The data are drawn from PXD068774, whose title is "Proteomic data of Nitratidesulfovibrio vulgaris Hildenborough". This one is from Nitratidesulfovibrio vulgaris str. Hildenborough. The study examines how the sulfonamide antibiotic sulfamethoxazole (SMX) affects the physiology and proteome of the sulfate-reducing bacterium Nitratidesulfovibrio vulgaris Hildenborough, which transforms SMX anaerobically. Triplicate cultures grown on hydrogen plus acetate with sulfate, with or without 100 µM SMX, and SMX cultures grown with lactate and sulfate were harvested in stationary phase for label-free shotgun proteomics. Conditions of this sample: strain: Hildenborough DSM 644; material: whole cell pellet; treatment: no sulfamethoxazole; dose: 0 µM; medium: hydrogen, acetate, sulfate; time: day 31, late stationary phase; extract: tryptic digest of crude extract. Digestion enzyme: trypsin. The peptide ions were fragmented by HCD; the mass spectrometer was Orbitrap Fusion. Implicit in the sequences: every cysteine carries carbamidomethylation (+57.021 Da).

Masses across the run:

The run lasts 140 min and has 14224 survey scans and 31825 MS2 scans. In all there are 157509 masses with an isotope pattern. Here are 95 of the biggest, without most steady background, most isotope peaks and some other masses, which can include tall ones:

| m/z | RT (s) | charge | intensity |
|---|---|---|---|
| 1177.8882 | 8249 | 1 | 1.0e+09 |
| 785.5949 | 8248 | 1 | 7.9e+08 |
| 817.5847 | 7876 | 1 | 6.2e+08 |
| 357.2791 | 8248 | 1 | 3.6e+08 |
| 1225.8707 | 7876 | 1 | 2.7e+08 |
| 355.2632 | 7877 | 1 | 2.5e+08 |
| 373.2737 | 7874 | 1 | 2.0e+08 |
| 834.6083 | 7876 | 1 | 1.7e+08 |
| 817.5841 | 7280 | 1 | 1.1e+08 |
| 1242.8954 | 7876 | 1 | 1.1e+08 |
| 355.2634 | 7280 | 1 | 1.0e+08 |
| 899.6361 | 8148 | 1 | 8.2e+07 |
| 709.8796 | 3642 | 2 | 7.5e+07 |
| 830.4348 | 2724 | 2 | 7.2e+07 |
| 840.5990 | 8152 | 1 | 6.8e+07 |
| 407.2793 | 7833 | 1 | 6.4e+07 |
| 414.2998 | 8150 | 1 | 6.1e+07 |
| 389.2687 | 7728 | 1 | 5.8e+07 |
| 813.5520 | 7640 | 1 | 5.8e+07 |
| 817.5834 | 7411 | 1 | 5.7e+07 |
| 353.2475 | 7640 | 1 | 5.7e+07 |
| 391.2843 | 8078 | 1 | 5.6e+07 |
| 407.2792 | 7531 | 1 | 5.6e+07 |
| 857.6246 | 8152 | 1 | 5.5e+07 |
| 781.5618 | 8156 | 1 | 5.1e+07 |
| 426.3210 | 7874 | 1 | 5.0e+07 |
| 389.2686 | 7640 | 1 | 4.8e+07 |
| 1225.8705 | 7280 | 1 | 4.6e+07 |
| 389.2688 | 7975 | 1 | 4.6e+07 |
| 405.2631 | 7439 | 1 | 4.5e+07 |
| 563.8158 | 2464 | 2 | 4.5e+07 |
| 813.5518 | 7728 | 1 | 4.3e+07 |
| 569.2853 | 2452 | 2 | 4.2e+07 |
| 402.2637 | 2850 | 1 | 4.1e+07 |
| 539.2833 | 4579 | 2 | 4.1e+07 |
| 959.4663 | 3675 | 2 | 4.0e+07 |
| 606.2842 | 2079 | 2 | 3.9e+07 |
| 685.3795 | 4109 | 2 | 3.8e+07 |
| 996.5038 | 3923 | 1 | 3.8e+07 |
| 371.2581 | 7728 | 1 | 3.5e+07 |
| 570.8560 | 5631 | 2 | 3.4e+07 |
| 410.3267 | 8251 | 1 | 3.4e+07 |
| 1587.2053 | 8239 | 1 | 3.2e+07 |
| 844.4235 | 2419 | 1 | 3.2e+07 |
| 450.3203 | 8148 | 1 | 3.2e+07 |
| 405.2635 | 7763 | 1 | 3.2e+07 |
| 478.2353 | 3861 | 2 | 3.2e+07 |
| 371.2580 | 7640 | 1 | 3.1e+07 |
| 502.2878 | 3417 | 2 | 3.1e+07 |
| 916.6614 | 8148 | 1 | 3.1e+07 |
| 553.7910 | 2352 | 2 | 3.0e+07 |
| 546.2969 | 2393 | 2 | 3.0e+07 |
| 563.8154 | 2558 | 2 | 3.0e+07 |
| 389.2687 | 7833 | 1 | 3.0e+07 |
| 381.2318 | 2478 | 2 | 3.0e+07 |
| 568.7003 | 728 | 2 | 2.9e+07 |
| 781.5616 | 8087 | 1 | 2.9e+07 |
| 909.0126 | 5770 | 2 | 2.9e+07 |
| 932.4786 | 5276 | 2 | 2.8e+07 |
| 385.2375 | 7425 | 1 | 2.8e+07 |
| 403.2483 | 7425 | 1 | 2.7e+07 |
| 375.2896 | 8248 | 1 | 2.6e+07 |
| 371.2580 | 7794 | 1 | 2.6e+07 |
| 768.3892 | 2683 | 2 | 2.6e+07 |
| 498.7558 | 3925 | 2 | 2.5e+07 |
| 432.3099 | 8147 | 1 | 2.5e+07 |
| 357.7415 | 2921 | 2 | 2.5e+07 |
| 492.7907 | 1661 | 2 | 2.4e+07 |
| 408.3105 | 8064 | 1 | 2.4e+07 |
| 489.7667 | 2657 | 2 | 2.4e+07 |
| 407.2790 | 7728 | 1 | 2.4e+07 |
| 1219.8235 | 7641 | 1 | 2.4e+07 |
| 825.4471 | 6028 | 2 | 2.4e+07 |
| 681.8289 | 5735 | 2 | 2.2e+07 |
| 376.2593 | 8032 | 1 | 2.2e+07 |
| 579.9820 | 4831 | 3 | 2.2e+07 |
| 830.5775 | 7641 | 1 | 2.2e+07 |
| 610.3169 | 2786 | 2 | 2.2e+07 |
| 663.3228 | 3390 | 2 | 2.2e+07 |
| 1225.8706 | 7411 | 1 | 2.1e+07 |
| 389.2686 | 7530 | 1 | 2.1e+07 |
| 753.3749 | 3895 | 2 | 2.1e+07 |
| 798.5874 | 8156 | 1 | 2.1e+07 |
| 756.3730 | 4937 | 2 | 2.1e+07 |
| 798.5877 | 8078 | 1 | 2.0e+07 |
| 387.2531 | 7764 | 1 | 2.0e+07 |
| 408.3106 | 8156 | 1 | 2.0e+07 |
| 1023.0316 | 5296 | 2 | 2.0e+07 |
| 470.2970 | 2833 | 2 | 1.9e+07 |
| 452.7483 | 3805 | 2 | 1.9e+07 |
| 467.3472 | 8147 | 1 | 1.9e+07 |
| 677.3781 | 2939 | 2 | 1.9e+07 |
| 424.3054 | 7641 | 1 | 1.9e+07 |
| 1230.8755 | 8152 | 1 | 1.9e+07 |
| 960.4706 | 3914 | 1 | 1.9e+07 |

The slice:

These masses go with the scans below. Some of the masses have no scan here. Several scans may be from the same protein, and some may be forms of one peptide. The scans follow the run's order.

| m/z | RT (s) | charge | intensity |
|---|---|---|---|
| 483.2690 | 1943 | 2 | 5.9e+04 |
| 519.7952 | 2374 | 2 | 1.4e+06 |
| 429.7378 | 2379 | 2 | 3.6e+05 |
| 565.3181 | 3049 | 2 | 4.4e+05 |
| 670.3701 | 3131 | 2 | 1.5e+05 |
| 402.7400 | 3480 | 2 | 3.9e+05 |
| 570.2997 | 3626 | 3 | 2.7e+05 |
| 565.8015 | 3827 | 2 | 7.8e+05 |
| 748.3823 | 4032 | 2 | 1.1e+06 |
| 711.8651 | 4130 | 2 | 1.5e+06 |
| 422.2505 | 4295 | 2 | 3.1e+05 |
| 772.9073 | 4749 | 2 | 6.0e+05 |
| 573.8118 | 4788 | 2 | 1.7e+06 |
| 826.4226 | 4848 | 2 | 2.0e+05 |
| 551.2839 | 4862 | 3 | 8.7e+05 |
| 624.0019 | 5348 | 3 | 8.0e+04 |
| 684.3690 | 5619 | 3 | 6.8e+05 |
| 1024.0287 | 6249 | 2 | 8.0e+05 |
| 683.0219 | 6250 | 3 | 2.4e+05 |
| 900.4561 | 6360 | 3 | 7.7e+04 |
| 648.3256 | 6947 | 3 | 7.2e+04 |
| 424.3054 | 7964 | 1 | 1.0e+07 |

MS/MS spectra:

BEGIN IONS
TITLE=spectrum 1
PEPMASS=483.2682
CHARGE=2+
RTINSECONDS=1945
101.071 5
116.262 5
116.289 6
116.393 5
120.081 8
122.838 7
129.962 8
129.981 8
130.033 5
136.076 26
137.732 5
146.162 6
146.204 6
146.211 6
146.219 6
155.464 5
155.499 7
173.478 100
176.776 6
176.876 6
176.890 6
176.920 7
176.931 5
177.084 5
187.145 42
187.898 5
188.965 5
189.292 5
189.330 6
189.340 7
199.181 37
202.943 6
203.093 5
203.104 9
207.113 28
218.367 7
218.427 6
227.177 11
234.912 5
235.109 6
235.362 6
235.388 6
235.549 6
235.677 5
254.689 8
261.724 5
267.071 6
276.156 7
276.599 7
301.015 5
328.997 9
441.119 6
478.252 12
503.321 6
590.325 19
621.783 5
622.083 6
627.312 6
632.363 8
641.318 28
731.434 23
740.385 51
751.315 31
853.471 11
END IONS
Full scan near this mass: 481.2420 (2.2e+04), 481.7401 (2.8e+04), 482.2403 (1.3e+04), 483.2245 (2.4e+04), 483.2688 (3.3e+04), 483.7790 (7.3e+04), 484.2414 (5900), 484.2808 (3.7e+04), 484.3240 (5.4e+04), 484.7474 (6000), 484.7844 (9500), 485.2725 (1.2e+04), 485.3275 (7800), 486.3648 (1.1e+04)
Fragment matches: 136.076: imm(Y), 207.113: a2, 235.109: b2, 503.321: y5, 632.363: y6, 731.434: y7
Best match: AYVETALAK
Confidence in the match: possible, 40%
Source protein: ABC transporter, permease protein (DVU_2385, Q729G6), if the peptide is right
Apparently also in the isolation window: ILVYTTEK/2 at m/z 483.78, with 227.177: b2, 276.156: y2, 478.252: y4, 641.318: y5, 740.385: y6, 853.471: y7

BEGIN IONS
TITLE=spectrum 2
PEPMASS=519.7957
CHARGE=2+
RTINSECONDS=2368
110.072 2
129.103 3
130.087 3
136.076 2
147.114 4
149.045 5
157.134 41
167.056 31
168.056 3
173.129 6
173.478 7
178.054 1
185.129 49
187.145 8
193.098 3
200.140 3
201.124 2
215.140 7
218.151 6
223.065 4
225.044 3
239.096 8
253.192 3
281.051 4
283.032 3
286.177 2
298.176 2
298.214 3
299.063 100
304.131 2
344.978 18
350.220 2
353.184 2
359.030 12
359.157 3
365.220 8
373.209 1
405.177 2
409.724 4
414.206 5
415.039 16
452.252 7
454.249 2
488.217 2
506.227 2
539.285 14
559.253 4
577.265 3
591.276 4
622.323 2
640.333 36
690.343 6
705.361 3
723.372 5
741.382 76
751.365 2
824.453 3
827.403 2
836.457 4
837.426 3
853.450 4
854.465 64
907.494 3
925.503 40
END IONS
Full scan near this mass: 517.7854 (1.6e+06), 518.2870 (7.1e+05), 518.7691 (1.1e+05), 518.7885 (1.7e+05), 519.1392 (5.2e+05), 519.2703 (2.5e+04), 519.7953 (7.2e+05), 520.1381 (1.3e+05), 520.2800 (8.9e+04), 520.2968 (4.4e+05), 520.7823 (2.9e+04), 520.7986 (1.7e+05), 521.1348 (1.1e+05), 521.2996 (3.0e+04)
Fragment matches: 129.103: y1-H2O, 130.087: y1-NH3, 147.114: y1, 157.134: a2, 185.129: b2, 187.145: internal IT-CO, 200.140: y2-H2O, 201.124: y2-NH3, 215.140: internal IT, 218.151: y2, 286.177: internal AIT, 298.214: b3, 365.220: y3, 452.252: y4, 454.249: y9-H2O++, 539.285: y5, 622.323: y6-H2O, 640.333: y6, 723.372: y7-H2O, 741.382: y7, 836.457: y8-H2O, 854.465: y8, 907.494: y9-H2O, 925.503: y9
Best match: IAITTSSFAK
Confidence in the match: confident, 99%
Source protein: D-isomer specific 2-hydroxyacid dehydrogenase family protein (DVU_0339, Q72F75)
Apparently also in the isolation window: VIHVSAEER/2 at m/z 520.28, with 350.220: b3, 591.276: y5, 690.343: y6, 827.403: y7

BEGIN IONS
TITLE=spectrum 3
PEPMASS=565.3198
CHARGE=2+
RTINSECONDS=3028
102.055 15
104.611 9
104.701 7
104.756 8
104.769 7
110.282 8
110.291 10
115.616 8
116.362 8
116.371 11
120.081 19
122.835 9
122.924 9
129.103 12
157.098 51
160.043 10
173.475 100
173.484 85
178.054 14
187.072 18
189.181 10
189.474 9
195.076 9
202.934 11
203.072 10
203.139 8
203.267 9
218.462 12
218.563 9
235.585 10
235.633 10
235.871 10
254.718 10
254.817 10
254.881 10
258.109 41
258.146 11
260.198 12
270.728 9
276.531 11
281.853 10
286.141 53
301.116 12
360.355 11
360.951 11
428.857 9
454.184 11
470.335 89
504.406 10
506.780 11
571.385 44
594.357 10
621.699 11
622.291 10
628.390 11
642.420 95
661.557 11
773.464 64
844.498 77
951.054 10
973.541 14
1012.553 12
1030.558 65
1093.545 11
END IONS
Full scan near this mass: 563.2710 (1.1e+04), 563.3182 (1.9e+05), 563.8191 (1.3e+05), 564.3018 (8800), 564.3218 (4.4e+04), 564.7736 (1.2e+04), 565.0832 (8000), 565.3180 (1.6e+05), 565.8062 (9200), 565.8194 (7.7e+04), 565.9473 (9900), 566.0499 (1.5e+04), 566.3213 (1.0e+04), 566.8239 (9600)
Fragment matches: 102.055: imm(E), 129.103: a2, 157.098: b2, 187.072: internal GE, 258.109: internal GEA, 258.146: a3, 260.198: y2, 286.141: b3, 470.335: y4, 506.780: y10-H2O++, 571.385: y5, 642.420: y6, 773.464: y7, 844.498: y8, 973.541: y9, 1012.553: y10-H2O, 1030.558: y10
Best match: VGEAMATPLIK
Confidence in the match: confident, 99%
Source protein: Iron-sulfur cluster-binding/ATPase domain protein (DVU_2104, Q72A93)

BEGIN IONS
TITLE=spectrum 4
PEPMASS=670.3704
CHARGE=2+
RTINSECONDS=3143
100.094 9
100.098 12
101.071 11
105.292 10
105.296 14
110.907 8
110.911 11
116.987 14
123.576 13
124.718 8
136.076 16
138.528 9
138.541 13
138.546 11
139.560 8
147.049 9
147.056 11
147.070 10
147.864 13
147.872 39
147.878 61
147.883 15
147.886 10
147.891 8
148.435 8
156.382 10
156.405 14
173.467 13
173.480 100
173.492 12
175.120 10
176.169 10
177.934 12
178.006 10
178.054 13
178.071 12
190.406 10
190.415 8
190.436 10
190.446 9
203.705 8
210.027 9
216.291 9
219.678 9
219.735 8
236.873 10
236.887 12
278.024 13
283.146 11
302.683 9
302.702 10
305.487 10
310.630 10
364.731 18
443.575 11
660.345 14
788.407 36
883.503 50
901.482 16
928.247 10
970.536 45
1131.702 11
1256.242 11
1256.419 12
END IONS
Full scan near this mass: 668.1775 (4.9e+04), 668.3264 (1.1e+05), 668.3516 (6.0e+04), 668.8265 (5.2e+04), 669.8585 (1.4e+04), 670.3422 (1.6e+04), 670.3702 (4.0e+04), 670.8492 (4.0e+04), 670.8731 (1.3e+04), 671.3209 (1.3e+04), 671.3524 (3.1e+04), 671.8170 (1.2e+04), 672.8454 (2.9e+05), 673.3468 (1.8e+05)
Fragment matches: 101.071: a2, 175.120: y1, 883.503: y8, 970.536: y9
Best match: GAAGLSPQAVEAIR
Confidence in the match: possible, 60%
Source protein: ABC transporter, permease protein (DVU_2385, Q729G6), if the peptide is right

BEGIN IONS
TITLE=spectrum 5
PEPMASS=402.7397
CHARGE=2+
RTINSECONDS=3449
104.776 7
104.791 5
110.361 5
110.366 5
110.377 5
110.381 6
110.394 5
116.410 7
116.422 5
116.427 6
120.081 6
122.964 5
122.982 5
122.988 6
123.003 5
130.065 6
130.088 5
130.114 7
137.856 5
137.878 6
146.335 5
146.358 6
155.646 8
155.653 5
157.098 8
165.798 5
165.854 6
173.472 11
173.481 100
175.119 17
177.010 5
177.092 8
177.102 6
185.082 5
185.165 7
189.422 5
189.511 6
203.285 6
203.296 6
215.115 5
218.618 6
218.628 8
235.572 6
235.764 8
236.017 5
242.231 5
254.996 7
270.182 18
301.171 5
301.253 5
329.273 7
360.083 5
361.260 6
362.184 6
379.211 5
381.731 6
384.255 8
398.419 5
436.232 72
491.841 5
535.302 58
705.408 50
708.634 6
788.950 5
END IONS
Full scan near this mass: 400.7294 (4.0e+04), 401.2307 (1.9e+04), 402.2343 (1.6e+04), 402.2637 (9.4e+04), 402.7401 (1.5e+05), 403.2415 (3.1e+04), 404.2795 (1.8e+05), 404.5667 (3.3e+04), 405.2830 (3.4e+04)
Fragment matches: 120.081: imm(F), 157.098: b2, 175.119: y1, 215.115: y2-NH3, 218.618: y4++, 270.182: b3, 362.184: y3-NH3, 379.211: y3, 436.232: y4, 535.302: y5, 705.408: y7
Best match: VGLVGFGR
Confidence in the match: confident, 99%
Source protein: D-isomer specific 2-hydroxyacid dehydrogenase family protein (DVU_0339, Q72F75)

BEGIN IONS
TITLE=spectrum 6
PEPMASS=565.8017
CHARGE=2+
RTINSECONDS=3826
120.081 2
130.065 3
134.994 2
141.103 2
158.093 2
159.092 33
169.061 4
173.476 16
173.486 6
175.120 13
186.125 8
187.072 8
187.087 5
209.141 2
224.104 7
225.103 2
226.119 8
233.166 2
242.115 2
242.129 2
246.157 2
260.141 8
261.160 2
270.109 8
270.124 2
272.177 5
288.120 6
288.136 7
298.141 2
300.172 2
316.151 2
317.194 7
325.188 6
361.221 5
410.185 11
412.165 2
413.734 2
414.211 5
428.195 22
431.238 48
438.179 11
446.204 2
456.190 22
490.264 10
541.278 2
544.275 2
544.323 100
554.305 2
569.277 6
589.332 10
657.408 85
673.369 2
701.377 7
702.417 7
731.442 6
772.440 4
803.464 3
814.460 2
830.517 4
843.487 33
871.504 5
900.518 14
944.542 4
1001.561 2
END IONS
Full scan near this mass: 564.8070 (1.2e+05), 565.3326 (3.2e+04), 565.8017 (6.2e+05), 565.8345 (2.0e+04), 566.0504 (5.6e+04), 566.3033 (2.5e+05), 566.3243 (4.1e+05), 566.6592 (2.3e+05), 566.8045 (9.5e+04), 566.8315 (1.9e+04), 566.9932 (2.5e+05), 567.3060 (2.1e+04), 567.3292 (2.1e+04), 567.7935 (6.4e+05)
Fragment matches: 158.093: y1-NH3, 159.092: imm(W), 169.061: b2-H2O, 175.120: y1, 187.072: b2, 246.157: y2, 260.141: internal TW-CO, 270.109: b3-H2O, 270.124: internal TW-H2O, 272.177: internal WL-CO, 288.120: b3, 288.136: internal TW, 300.172: internal WL, 317.194: y3, 413.734: y7-NH3++, 414.211: y4-NH3, 431.238: y4, 456.190: b4-H2O, 544.323: y5, 569.277: b5-H2O, 657.408: y6, 843.487: y7, 944.542: y8, 1001.561: y9
Best match: EGTWLINAAR
Confidence in the match: confident, 99%
Source protein: D-isomer specific 2-hydroxyacid dehydrogenase family protein (DVU_0339, Q72F75)

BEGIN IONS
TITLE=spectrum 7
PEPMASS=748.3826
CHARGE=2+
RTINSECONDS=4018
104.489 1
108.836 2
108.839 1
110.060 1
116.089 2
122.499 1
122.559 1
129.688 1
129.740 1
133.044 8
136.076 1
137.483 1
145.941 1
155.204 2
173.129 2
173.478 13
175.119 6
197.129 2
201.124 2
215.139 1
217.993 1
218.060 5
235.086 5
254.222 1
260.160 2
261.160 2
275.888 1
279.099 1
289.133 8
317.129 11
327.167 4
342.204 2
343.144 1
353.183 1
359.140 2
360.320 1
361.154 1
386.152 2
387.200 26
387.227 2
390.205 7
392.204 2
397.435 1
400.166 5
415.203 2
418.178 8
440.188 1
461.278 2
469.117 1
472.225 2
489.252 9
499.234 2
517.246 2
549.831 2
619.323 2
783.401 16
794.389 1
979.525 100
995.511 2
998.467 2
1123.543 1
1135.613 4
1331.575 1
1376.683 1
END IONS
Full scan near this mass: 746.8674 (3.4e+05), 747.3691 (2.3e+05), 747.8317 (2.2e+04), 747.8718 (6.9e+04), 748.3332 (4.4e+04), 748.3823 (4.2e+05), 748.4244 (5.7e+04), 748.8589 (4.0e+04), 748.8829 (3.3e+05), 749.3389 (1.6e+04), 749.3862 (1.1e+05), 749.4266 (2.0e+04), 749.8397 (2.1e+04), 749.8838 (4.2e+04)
Fragment matches: 133.044: imm(C(cam)), 173.129: a2, 175.119: y1, 197.129: internal VP, 201.124: b2, 218.060: internal CG, 317.129: internal CGV, 343.144: b3-H2O, 361.154: b3, 387.200: y3, 392.204: y7++, 400.166: b4-H2O, 418.178: b4, 489.252: a5, 499.234: b5-H2O, 517.246: b5, 783.401: y7, 979.525: y9, 1135.613: y11
Best match: SLCGVPVPAIDPDR
Confidence in the match: confident, 99%
Source protein: Iron-sulfur cluster-binding/ATPase domain protein (DVU_2104, Q72A93)

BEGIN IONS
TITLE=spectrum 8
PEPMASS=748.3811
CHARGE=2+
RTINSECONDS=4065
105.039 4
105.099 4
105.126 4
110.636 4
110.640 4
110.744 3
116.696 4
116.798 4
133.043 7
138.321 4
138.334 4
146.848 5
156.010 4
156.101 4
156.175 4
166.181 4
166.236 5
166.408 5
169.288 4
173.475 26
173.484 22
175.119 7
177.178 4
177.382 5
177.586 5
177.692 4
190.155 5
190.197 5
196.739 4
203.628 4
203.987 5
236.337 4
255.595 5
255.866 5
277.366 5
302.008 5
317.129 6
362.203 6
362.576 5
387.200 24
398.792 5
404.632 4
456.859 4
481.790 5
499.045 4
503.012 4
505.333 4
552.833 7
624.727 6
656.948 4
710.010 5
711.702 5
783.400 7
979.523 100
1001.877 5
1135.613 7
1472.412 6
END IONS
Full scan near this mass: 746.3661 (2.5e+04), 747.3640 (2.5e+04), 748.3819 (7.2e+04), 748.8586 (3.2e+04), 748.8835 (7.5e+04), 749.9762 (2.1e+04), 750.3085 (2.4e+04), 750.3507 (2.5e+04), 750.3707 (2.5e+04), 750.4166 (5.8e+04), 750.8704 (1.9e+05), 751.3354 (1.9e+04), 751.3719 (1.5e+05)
Same precursor as scan 7. Recurring here: scan 7's y1, y3, y7, y9 and y11.
Fragment matches: 133.043: imm(C(cam)), 175.119: y1, 317.129: internal CGV, 387.200: y3, 783.400: y7, 979.523: y9, 1135.613: y11
Best match: SLCGVPVPAIDPDR
Confidence in the match: probable, 90%
Source protein: Iron-sulfur cluster-binding/ATPase domain protein (DVU_2104, Q72A93)

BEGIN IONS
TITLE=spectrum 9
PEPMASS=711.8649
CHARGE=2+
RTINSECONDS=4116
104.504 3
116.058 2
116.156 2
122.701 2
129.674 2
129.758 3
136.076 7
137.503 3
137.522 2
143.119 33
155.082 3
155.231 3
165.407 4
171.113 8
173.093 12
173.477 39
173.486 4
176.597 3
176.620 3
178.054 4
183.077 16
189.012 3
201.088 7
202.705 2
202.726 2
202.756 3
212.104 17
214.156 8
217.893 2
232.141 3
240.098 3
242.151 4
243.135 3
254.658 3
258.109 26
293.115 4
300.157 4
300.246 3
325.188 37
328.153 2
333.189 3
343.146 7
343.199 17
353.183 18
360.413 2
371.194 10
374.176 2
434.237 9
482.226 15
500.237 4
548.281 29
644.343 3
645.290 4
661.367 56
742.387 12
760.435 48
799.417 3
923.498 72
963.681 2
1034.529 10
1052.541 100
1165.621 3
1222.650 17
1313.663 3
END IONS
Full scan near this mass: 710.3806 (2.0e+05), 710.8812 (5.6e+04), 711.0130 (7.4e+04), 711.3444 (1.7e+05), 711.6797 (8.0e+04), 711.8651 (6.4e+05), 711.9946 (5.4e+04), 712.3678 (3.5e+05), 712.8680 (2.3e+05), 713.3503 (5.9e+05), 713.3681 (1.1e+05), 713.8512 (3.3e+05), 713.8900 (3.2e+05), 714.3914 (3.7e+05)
Fragment matches: 136.076: imm(Y), 143.119: internal GI-CO, 171.113: internal GI, 173.093: a2, 183.077: b2-H2O, 201.088: b2, 232.141: y2, 240.098: b3-H2O, 242.151: internal AGI, 243.135: internal IE, 258.109: b3, 293.115: internal EY, 300.157: internal GIE, 333.189: y3, 343.199: a4, 353.183: b4-H2O, 371.194: b4, 434.237: y4, 482.226: b5-H2O, 500.237: b5, 548.281: y5, 644.343: y6-NH3, 645.290: b6-H2O, 661.367: y6, 760.435: y7, 923.498: y8, 1034.529: y9-H2O, 1052.541: y9, 1165.621: y10, 1222.650: y11
Best match: EAGIEYVLNTTGR
Confidence in the match: confident, 99%
Source protein: D-isomer specific 2-hydroxyacid dehydrogenase family protein (DVU_0339, Q72F75)

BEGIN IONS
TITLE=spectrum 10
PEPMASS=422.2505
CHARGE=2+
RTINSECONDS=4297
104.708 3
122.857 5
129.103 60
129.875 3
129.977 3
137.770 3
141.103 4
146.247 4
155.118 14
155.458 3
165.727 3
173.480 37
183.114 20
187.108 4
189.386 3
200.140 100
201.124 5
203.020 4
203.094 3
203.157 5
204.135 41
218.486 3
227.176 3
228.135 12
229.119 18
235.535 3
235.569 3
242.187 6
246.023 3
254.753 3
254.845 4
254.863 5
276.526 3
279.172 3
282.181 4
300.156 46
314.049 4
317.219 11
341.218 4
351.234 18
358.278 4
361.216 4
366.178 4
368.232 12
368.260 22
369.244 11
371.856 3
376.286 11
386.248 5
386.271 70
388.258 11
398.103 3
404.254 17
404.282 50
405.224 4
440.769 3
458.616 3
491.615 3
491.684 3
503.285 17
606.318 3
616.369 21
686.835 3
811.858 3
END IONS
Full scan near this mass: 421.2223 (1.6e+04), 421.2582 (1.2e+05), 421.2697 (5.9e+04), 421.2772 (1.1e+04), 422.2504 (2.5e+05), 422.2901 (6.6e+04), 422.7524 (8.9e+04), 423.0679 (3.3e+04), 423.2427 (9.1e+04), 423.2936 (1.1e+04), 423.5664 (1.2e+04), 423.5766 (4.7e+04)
Fragment matches: 187.108: y2-NH3, 200.140: a2, 204.135: y2, 228.135: b2, 300.156: internal LDA, 317.219: y3, 341.218: b3, 388.258: y4, 503.285: y5, 616.369: y6
Best match: NLLDALKG
Confidence in the match: confident, 99%
Source protein: D-isomer specific 2-hydroxyacid dehydrogenase family protein (DVU_0339, Q72F75)

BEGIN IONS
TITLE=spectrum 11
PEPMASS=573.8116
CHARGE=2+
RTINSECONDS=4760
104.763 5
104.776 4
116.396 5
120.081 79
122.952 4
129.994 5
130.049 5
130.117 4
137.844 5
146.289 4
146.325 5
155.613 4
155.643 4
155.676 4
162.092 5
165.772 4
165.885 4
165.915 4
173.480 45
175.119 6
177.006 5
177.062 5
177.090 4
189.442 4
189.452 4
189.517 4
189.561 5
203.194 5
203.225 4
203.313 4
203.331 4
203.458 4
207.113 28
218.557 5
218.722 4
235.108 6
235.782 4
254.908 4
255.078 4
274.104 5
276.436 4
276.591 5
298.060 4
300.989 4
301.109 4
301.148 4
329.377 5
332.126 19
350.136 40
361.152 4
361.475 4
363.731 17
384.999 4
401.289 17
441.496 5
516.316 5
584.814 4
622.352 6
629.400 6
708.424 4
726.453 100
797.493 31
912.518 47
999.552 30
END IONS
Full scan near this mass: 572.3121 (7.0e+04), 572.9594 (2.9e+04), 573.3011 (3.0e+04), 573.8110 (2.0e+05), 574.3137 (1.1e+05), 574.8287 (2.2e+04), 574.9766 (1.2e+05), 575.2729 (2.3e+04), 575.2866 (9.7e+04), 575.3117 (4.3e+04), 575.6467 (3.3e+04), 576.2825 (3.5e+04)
Fragment matches: 120.081: imm(F), 175.119: y1, 207.113: a2, 235.108: b2, 274.104: internal SDA, 332.126: b3-H2O, 350.136: b3, 363.731: y6++, 401.289: y3, 516.316: y4, 629.400: y5, 726.453: y6, 797.493: y7, 912.518: y8, 999.552: y9
Best match: FSDAPLDLLR
Confidence in the match: confident, 99%
Source protein: D-isomer specific 2-hydroxyacid dehydrogenase family protein (DVU_0339, Q72F75)

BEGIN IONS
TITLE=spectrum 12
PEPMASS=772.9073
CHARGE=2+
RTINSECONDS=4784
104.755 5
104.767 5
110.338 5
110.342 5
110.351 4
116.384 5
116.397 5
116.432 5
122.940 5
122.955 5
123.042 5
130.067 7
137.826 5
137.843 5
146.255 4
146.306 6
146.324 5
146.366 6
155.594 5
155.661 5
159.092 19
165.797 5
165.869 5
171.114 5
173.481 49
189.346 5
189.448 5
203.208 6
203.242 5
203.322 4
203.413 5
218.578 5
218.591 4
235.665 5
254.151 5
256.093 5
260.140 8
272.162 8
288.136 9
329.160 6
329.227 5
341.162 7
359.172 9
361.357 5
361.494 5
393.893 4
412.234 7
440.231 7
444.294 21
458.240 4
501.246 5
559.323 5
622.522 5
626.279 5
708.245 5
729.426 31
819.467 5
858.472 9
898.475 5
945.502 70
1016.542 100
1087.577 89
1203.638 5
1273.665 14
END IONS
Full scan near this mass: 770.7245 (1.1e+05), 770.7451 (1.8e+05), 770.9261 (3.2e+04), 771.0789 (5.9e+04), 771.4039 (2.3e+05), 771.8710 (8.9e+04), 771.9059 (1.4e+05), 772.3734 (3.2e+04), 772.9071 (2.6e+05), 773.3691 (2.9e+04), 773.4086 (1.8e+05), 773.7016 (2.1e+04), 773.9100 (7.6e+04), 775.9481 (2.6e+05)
Fragment matches: 159.092: imm(W), 171.114: b2, 254.151: b3-H2O, 260.140: internal TW-CO, 272.162: b3, 288.136: internal TW, 329.160: internal WAA, 341.162: internal ATW-H2O, 359.172: internal ATW, 440.231: b4-H2O, 444.294: y4, 458.240: b4, 559.323: y5, 729.426: y7, 858.472: y8, 945.502: y9, 1016.542: y10, 1087.577: y11, 1273.665: y12
Best match: VATWAASEGIDVLGR
Confidence in the match: confident, 99%
Source protein: Iron-sulfur cluster-binding/ATPase domain protein (DVU_2104, Q72A93)

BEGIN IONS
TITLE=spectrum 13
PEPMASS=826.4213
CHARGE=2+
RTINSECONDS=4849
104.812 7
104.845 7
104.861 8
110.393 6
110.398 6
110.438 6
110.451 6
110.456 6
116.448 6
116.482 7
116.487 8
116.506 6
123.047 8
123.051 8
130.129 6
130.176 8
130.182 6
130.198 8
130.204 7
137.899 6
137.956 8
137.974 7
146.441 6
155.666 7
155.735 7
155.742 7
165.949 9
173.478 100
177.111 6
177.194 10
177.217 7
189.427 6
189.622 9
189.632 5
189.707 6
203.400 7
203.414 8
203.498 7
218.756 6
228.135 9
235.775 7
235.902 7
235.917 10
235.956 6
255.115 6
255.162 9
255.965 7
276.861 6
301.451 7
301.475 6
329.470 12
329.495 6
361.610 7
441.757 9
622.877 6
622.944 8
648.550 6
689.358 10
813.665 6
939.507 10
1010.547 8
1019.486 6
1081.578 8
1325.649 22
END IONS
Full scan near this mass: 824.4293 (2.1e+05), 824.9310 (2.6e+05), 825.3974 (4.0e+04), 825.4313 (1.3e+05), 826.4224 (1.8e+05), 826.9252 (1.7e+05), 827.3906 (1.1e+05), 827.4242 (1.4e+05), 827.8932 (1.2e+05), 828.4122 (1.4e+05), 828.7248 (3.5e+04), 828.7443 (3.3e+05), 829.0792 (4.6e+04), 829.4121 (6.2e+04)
Fragment matches: 228.135: b3, 689.358: y7, 939.507: y9, 1010.547: y10, 1081.578: y11, 1325.649: y13
Best match: GGLVDEAALHDALASGR
Confidence in the match: probable, 90%
Source protein: D-isomer specific 2-hydroxyacid dehydrogenase family protein (DVU_0339, Q72F75)

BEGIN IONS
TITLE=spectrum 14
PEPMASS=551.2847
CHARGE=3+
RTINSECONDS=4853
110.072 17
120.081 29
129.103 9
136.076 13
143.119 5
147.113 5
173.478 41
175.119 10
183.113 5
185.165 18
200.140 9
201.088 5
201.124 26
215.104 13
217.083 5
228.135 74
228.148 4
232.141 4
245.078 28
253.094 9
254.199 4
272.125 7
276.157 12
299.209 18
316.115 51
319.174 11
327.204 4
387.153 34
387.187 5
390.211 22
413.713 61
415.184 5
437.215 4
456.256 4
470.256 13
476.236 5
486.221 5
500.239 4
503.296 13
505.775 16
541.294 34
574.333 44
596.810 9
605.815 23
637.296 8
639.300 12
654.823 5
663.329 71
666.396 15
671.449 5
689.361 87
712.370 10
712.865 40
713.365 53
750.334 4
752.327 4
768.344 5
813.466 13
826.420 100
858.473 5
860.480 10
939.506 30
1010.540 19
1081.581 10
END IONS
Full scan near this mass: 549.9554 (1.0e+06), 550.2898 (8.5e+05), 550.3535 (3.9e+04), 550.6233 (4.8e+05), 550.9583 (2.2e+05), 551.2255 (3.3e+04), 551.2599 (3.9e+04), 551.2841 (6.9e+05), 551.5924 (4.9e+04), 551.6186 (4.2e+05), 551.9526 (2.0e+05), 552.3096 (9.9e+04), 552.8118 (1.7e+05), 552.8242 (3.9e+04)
Same neutral mass as scan 13, in a different charge state and at about the same time. The peaks in common include that scan's b3, y7, y9, y10 and y11.
Fragment matches: 110.072: imm(H), 175.119: y1, 200.140: a3, 201.088: internal EA, 215.104: internal VD, 217.083: internal DE-CO, 228.135: b3, 232.141: y2, 245.078: internal DE, 253.094: internal HD, 272.125: internal EAA, 299.209: a4, 316.115: internal DEA, 319.174: y3, 327.204: b4, 387.153: internal DEAA, 390.211: y4, 413.713: y8++, 415.184: internal VDEA, 437.215: internal ALHD, 470.256: y9++, 503.296: y5, 505.775: y10++, 541.294: y11++, 574.333: y6, 596.810: y12-H2O++, 605.815: y12++, 663.329: y13++, 689.361: y7, 712.865: y14++, 713.365: y14++ iso1, 939.506: y9, 1010.540: y10, 1081.581: y11
Best match: GGLVDEAALHDALASGR
Confidence in the match: confident, 99%
Source protein: D-isomer specific 2-hydroxyacid dehydrogenase family protein (DVU_0339, Q72F75)

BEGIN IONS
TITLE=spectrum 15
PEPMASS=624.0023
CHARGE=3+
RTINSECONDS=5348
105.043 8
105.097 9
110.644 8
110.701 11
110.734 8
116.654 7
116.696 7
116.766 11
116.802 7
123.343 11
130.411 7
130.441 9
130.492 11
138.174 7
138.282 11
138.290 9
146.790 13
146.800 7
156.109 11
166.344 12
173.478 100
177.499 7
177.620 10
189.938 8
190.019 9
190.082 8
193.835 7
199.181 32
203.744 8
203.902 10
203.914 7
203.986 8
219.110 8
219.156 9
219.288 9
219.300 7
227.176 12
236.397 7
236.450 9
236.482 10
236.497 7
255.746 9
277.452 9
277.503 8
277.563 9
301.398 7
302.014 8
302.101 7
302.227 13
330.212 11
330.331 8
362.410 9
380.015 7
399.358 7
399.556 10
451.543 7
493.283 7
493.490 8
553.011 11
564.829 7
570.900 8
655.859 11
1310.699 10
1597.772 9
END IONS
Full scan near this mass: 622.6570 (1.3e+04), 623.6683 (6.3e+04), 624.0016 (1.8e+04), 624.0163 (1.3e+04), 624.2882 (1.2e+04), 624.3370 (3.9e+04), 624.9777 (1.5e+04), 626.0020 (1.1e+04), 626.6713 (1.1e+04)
Fragment matches: no ion series assigned
Best match: not identified

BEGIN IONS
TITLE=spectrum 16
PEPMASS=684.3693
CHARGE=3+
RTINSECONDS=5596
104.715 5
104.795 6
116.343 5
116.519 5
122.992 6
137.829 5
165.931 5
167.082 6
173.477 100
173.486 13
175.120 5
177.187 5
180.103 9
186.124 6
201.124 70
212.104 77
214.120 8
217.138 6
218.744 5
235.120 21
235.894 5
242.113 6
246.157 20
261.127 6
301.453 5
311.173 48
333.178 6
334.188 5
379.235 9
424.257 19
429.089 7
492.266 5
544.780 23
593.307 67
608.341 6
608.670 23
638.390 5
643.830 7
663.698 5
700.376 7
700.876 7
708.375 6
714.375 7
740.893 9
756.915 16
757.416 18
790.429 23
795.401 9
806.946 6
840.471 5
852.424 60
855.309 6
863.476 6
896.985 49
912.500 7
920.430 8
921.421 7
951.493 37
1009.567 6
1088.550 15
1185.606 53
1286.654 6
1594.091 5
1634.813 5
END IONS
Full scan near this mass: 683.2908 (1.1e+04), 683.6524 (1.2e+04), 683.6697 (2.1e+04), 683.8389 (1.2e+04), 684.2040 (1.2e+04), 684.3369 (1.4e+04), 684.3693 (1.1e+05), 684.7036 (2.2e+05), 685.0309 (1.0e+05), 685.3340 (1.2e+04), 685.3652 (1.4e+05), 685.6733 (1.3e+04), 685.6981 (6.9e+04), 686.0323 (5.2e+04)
Fragment matches: 175.120: y1, 201.124: a2, 246.157: y2, 311.173: internal PNV, 334.188: internal PHV, 424.257: internal LPNV, 544.780: y10++, 593.307: y11++, 638.390: internal PNVILT, 643.830: y12++, 700.376: y13++, 700.876: y13++ iso1, 708.375: y6, 756.915: y14++, 757.416: y14++ iso1, 795.401: y7, 852.424: y8, 863.476: y16++, 951.493: y9, 1088.550: y10, 1185.606: y11, 1286.654: y12
Best match: DLPNVILTPHVGSYAVEAR
Confidence in the match: confident, 99%
Source protein: D-isomer specific 2-hydroxyacid dehydrogenase family protein (DVU_0339, Q72F75)

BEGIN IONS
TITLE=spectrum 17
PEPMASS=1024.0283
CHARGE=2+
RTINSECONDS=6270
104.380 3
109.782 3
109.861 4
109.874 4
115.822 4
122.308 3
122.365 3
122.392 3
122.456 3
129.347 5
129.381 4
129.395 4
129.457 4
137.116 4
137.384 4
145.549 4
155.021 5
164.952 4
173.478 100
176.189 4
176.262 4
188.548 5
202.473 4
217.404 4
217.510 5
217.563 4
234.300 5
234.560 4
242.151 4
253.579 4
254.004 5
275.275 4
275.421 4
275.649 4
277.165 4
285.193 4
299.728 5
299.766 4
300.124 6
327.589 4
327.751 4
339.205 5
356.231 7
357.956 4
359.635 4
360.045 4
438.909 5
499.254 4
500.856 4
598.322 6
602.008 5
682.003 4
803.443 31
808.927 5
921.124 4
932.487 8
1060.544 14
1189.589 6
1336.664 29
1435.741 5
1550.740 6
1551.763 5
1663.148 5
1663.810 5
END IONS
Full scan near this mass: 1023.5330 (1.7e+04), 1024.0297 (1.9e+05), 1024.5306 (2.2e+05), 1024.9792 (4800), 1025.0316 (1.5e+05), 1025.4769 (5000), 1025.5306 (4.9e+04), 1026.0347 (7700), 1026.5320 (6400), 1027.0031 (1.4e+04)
Fragment matches: 242.151: b3, 803.443: y7, 932.487: y8, 1060.544: y9, 1189.589: y10, 1336.664: y11, 1435.741: y12, 1550.740: y13
Best match: LAGAALDVFEQEPYTGPLR
Confidence in the match: confident, 99%
Source protein: D-isomer specific 2-hydroxyacid dehydrogenase family protein (DVU_0339, Q72F75)

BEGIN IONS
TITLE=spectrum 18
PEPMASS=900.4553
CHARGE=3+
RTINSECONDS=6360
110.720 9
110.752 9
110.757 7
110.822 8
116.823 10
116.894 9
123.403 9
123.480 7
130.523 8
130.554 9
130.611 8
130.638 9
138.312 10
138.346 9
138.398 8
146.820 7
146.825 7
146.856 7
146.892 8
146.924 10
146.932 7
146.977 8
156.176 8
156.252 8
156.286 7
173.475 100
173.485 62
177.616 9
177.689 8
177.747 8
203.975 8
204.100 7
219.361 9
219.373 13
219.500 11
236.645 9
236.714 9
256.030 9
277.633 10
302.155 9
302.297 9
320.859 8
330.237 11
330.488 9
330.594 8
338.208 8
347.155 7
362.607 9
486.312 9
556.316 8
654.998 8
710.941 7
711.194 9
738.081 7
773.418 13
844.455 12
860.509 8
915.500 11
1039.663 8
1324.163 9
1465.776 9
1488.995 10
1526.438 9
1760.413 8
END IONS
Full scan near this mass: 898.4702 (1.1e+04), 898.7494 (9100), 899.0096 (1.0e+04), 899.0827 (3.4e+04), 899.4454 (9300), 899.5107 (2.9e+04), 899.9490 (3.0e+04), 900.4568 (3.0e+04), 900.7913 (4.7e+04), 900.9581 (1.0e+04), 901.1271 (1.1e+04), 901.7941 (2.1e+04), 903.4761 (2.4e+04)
Fragment matches: 486.312: y4, 773.418: y7, 844.455: y8, 915.500: y9
Best match: ALTEDEAIDILQGCVGVAAGTEPLTR
Confidence in the match: possible, 60%
Source protein: D-isomer specific 2-hydroxyacid dehydrogenase family protein (DVU_0339, Q72F75), if the peptide is right

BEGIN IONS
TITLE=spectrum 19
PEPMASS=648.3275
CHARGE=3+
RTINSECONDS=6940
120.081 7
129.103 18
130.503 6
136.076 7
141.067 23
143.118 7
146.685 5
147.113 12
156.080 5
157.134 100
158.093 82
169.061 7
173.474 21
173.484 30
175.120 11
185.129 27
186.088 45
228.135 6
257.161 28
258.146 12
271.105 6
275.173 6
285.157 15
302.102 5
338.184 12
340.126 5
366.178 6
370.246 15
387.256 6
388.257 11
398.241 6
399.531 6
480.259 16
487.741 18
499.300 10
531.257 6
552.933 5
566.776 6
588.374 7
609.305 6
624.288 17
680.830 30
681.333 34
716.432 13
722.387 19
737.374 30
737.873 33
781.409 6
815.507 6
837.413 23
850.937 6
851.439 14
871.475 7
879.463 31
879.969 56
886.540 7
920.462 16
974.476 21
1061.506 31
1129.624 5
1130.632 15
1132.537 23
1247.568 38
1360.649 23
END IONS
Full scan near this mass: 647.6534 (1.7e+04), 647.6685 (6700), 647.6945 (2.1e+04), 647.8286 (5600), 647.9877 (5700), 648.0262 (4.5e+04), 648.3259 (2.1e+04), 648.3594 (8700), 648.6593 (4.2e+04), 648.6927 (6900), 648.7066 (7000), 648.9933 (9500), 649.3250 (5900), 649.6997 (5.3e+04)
Fragment matches: 136.076: imm(Y), 158.093: a2, 169.061: b2-NH3, 175.120: y1, 186.088: b2, 228.135: internal GGL, 285.157: internal GGGL, 338.184: y2, 340.126: b5-NH3, 366.178: internal HDL, 480.259: y4, 487.741: y8++, 531.257: y9++, 566.776: y10++, 609.305: y5, 624.288: y11++, 680.830: y12++, 681.333: y12++ iso1, 722.387: y6, 737.374: y13++, 737.873: y13++ iso1, 837.413: y7, 850.937: y16++, 974.476: y8, 1061.506: y9, 1132.537: y10, 1247.568: y11, 1360.649: y12
Best match: NAGGGLLLDASHDLEAAYR
Confidence in the match: confident, 99%
Source protein: Iron-sulfur cluster-binding/ATPase domain protein (DVU_2104, Q72A93)

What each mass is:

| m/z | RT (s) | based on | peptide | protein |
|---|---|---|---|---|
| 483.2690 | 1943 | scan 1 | AYVETALAK (only a guess) | ABC transporter, permease protein (Q729G6), if the peptide is right |
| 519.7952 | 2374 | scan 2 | IAITTSSFAK | D-isomer specific 2-hydroxyacid dehydrogenase family protein (Q72F75) |
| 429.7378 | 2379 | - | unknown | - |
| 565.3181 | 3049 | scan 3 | VGEAMATPLIK | Iron-sulfur cluster-binding/ATPase domain protein (Q72A93) |
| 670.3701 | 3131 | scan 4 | GAAGLSPQAVEAIR (uncertain) | ABC transporter, permease protein (Q729G6), if the peptide is right |
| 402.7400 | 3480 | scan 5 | VGLVGFGR | D-isomer specific 2-hydroxyacid dehydrogenase family protein (Q72F75) |
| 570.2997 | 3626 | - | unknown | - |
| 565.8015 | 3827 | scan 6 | EGTWLINAAR | D-isomer specific 2-hydroxyacid dehydrogenase family protein (Q72F75) |
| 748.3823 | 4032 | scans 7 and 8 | SLCGVPVPAIDPDR | Iron-sulfur cluster-binding/ATPase domain protein (Q72A93) |
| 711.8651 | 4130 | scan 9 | EAGIEYVLNTTGR | D-isomer specific 2-hydroxyacid dehydrogenase family protein (Q72F75) |
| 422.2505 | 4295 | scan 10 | NLLDALKG | D-isomer specific 2-hydroxyacid dehydrogenase family protein (Q72F75) |
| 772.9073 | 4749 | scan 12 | VATWAASEGIDVLGR | Iron-sulfur cluster-binding/ATPase domain protein (Q72A93) |
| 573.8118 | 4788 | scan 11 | FSDAPLDLLR | D-isomer specific 2-hydroxyacid dehydrogenase family protein (Q72F75) |
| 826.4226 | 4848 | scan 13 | GGLVDEAALHDALASGR | D-isomer specific 2-hydroxyacid dehydrogenase family protein (Q72F75) |
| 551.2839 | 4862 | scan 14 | GGLVDEAALHDALASGR | D-isomer specific 2-hydroxyacid dehydrogenase family protein (Q72F75) |
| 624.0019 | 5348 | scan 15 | unknown | - |
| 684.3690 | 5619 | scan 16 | DLPNVILTPHVGSYAVEAR | D-isomer specific 2-hydroxyacid dehydrogenase family protein (Q72F75) |
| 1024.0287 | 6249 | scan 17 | LAGAALDVFEQEPYTGPLR | D-isomer specific 2-hydroxyacid dehydrogenase family protein (Q72F75) |
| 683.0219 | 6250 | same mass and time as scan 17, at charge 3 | LAGAALDVFEQEPYTGPLR | D-isomer specific 2-hydroxyacid dehydrogenase family protein (Q72F75) |
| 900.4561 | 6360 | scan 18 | ALTEDEAIDILQGCVGVAAGTEPLTR (uncertain) | D-isomer specific 2-hydroxyacid dehydrogenase family protein (Q72F75), if the peptide is right |
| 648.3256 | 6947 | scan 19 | NAGGGLLLDASHDLEAAYR | Iron-sulfur cluster-binding/ATPase domain protein (Q72A93) |
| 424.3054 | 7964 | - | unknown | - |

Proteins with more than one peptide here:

- Scans 2, 5, 6, 9, 10, 11, 13, 14, 16 and 17: 9 peptides of D-isomer specific 2-hydroxyacid dehydrogenase family protein (DVU_0339, Q72F75). These scans cover residues 3-35, 146-153, 220-284 and 294-301 of its 301 residues. Scan 18 may belong here too.
- Scans 3, 7, 8, 12 and 19: 4 peptides of Iron-sulfur cluster-binding/ATPase domain protein (DVU_2104, Q72A93). These scans cover residues 56-69, 151-161, 245-259 and 270-288 of its 301 residues.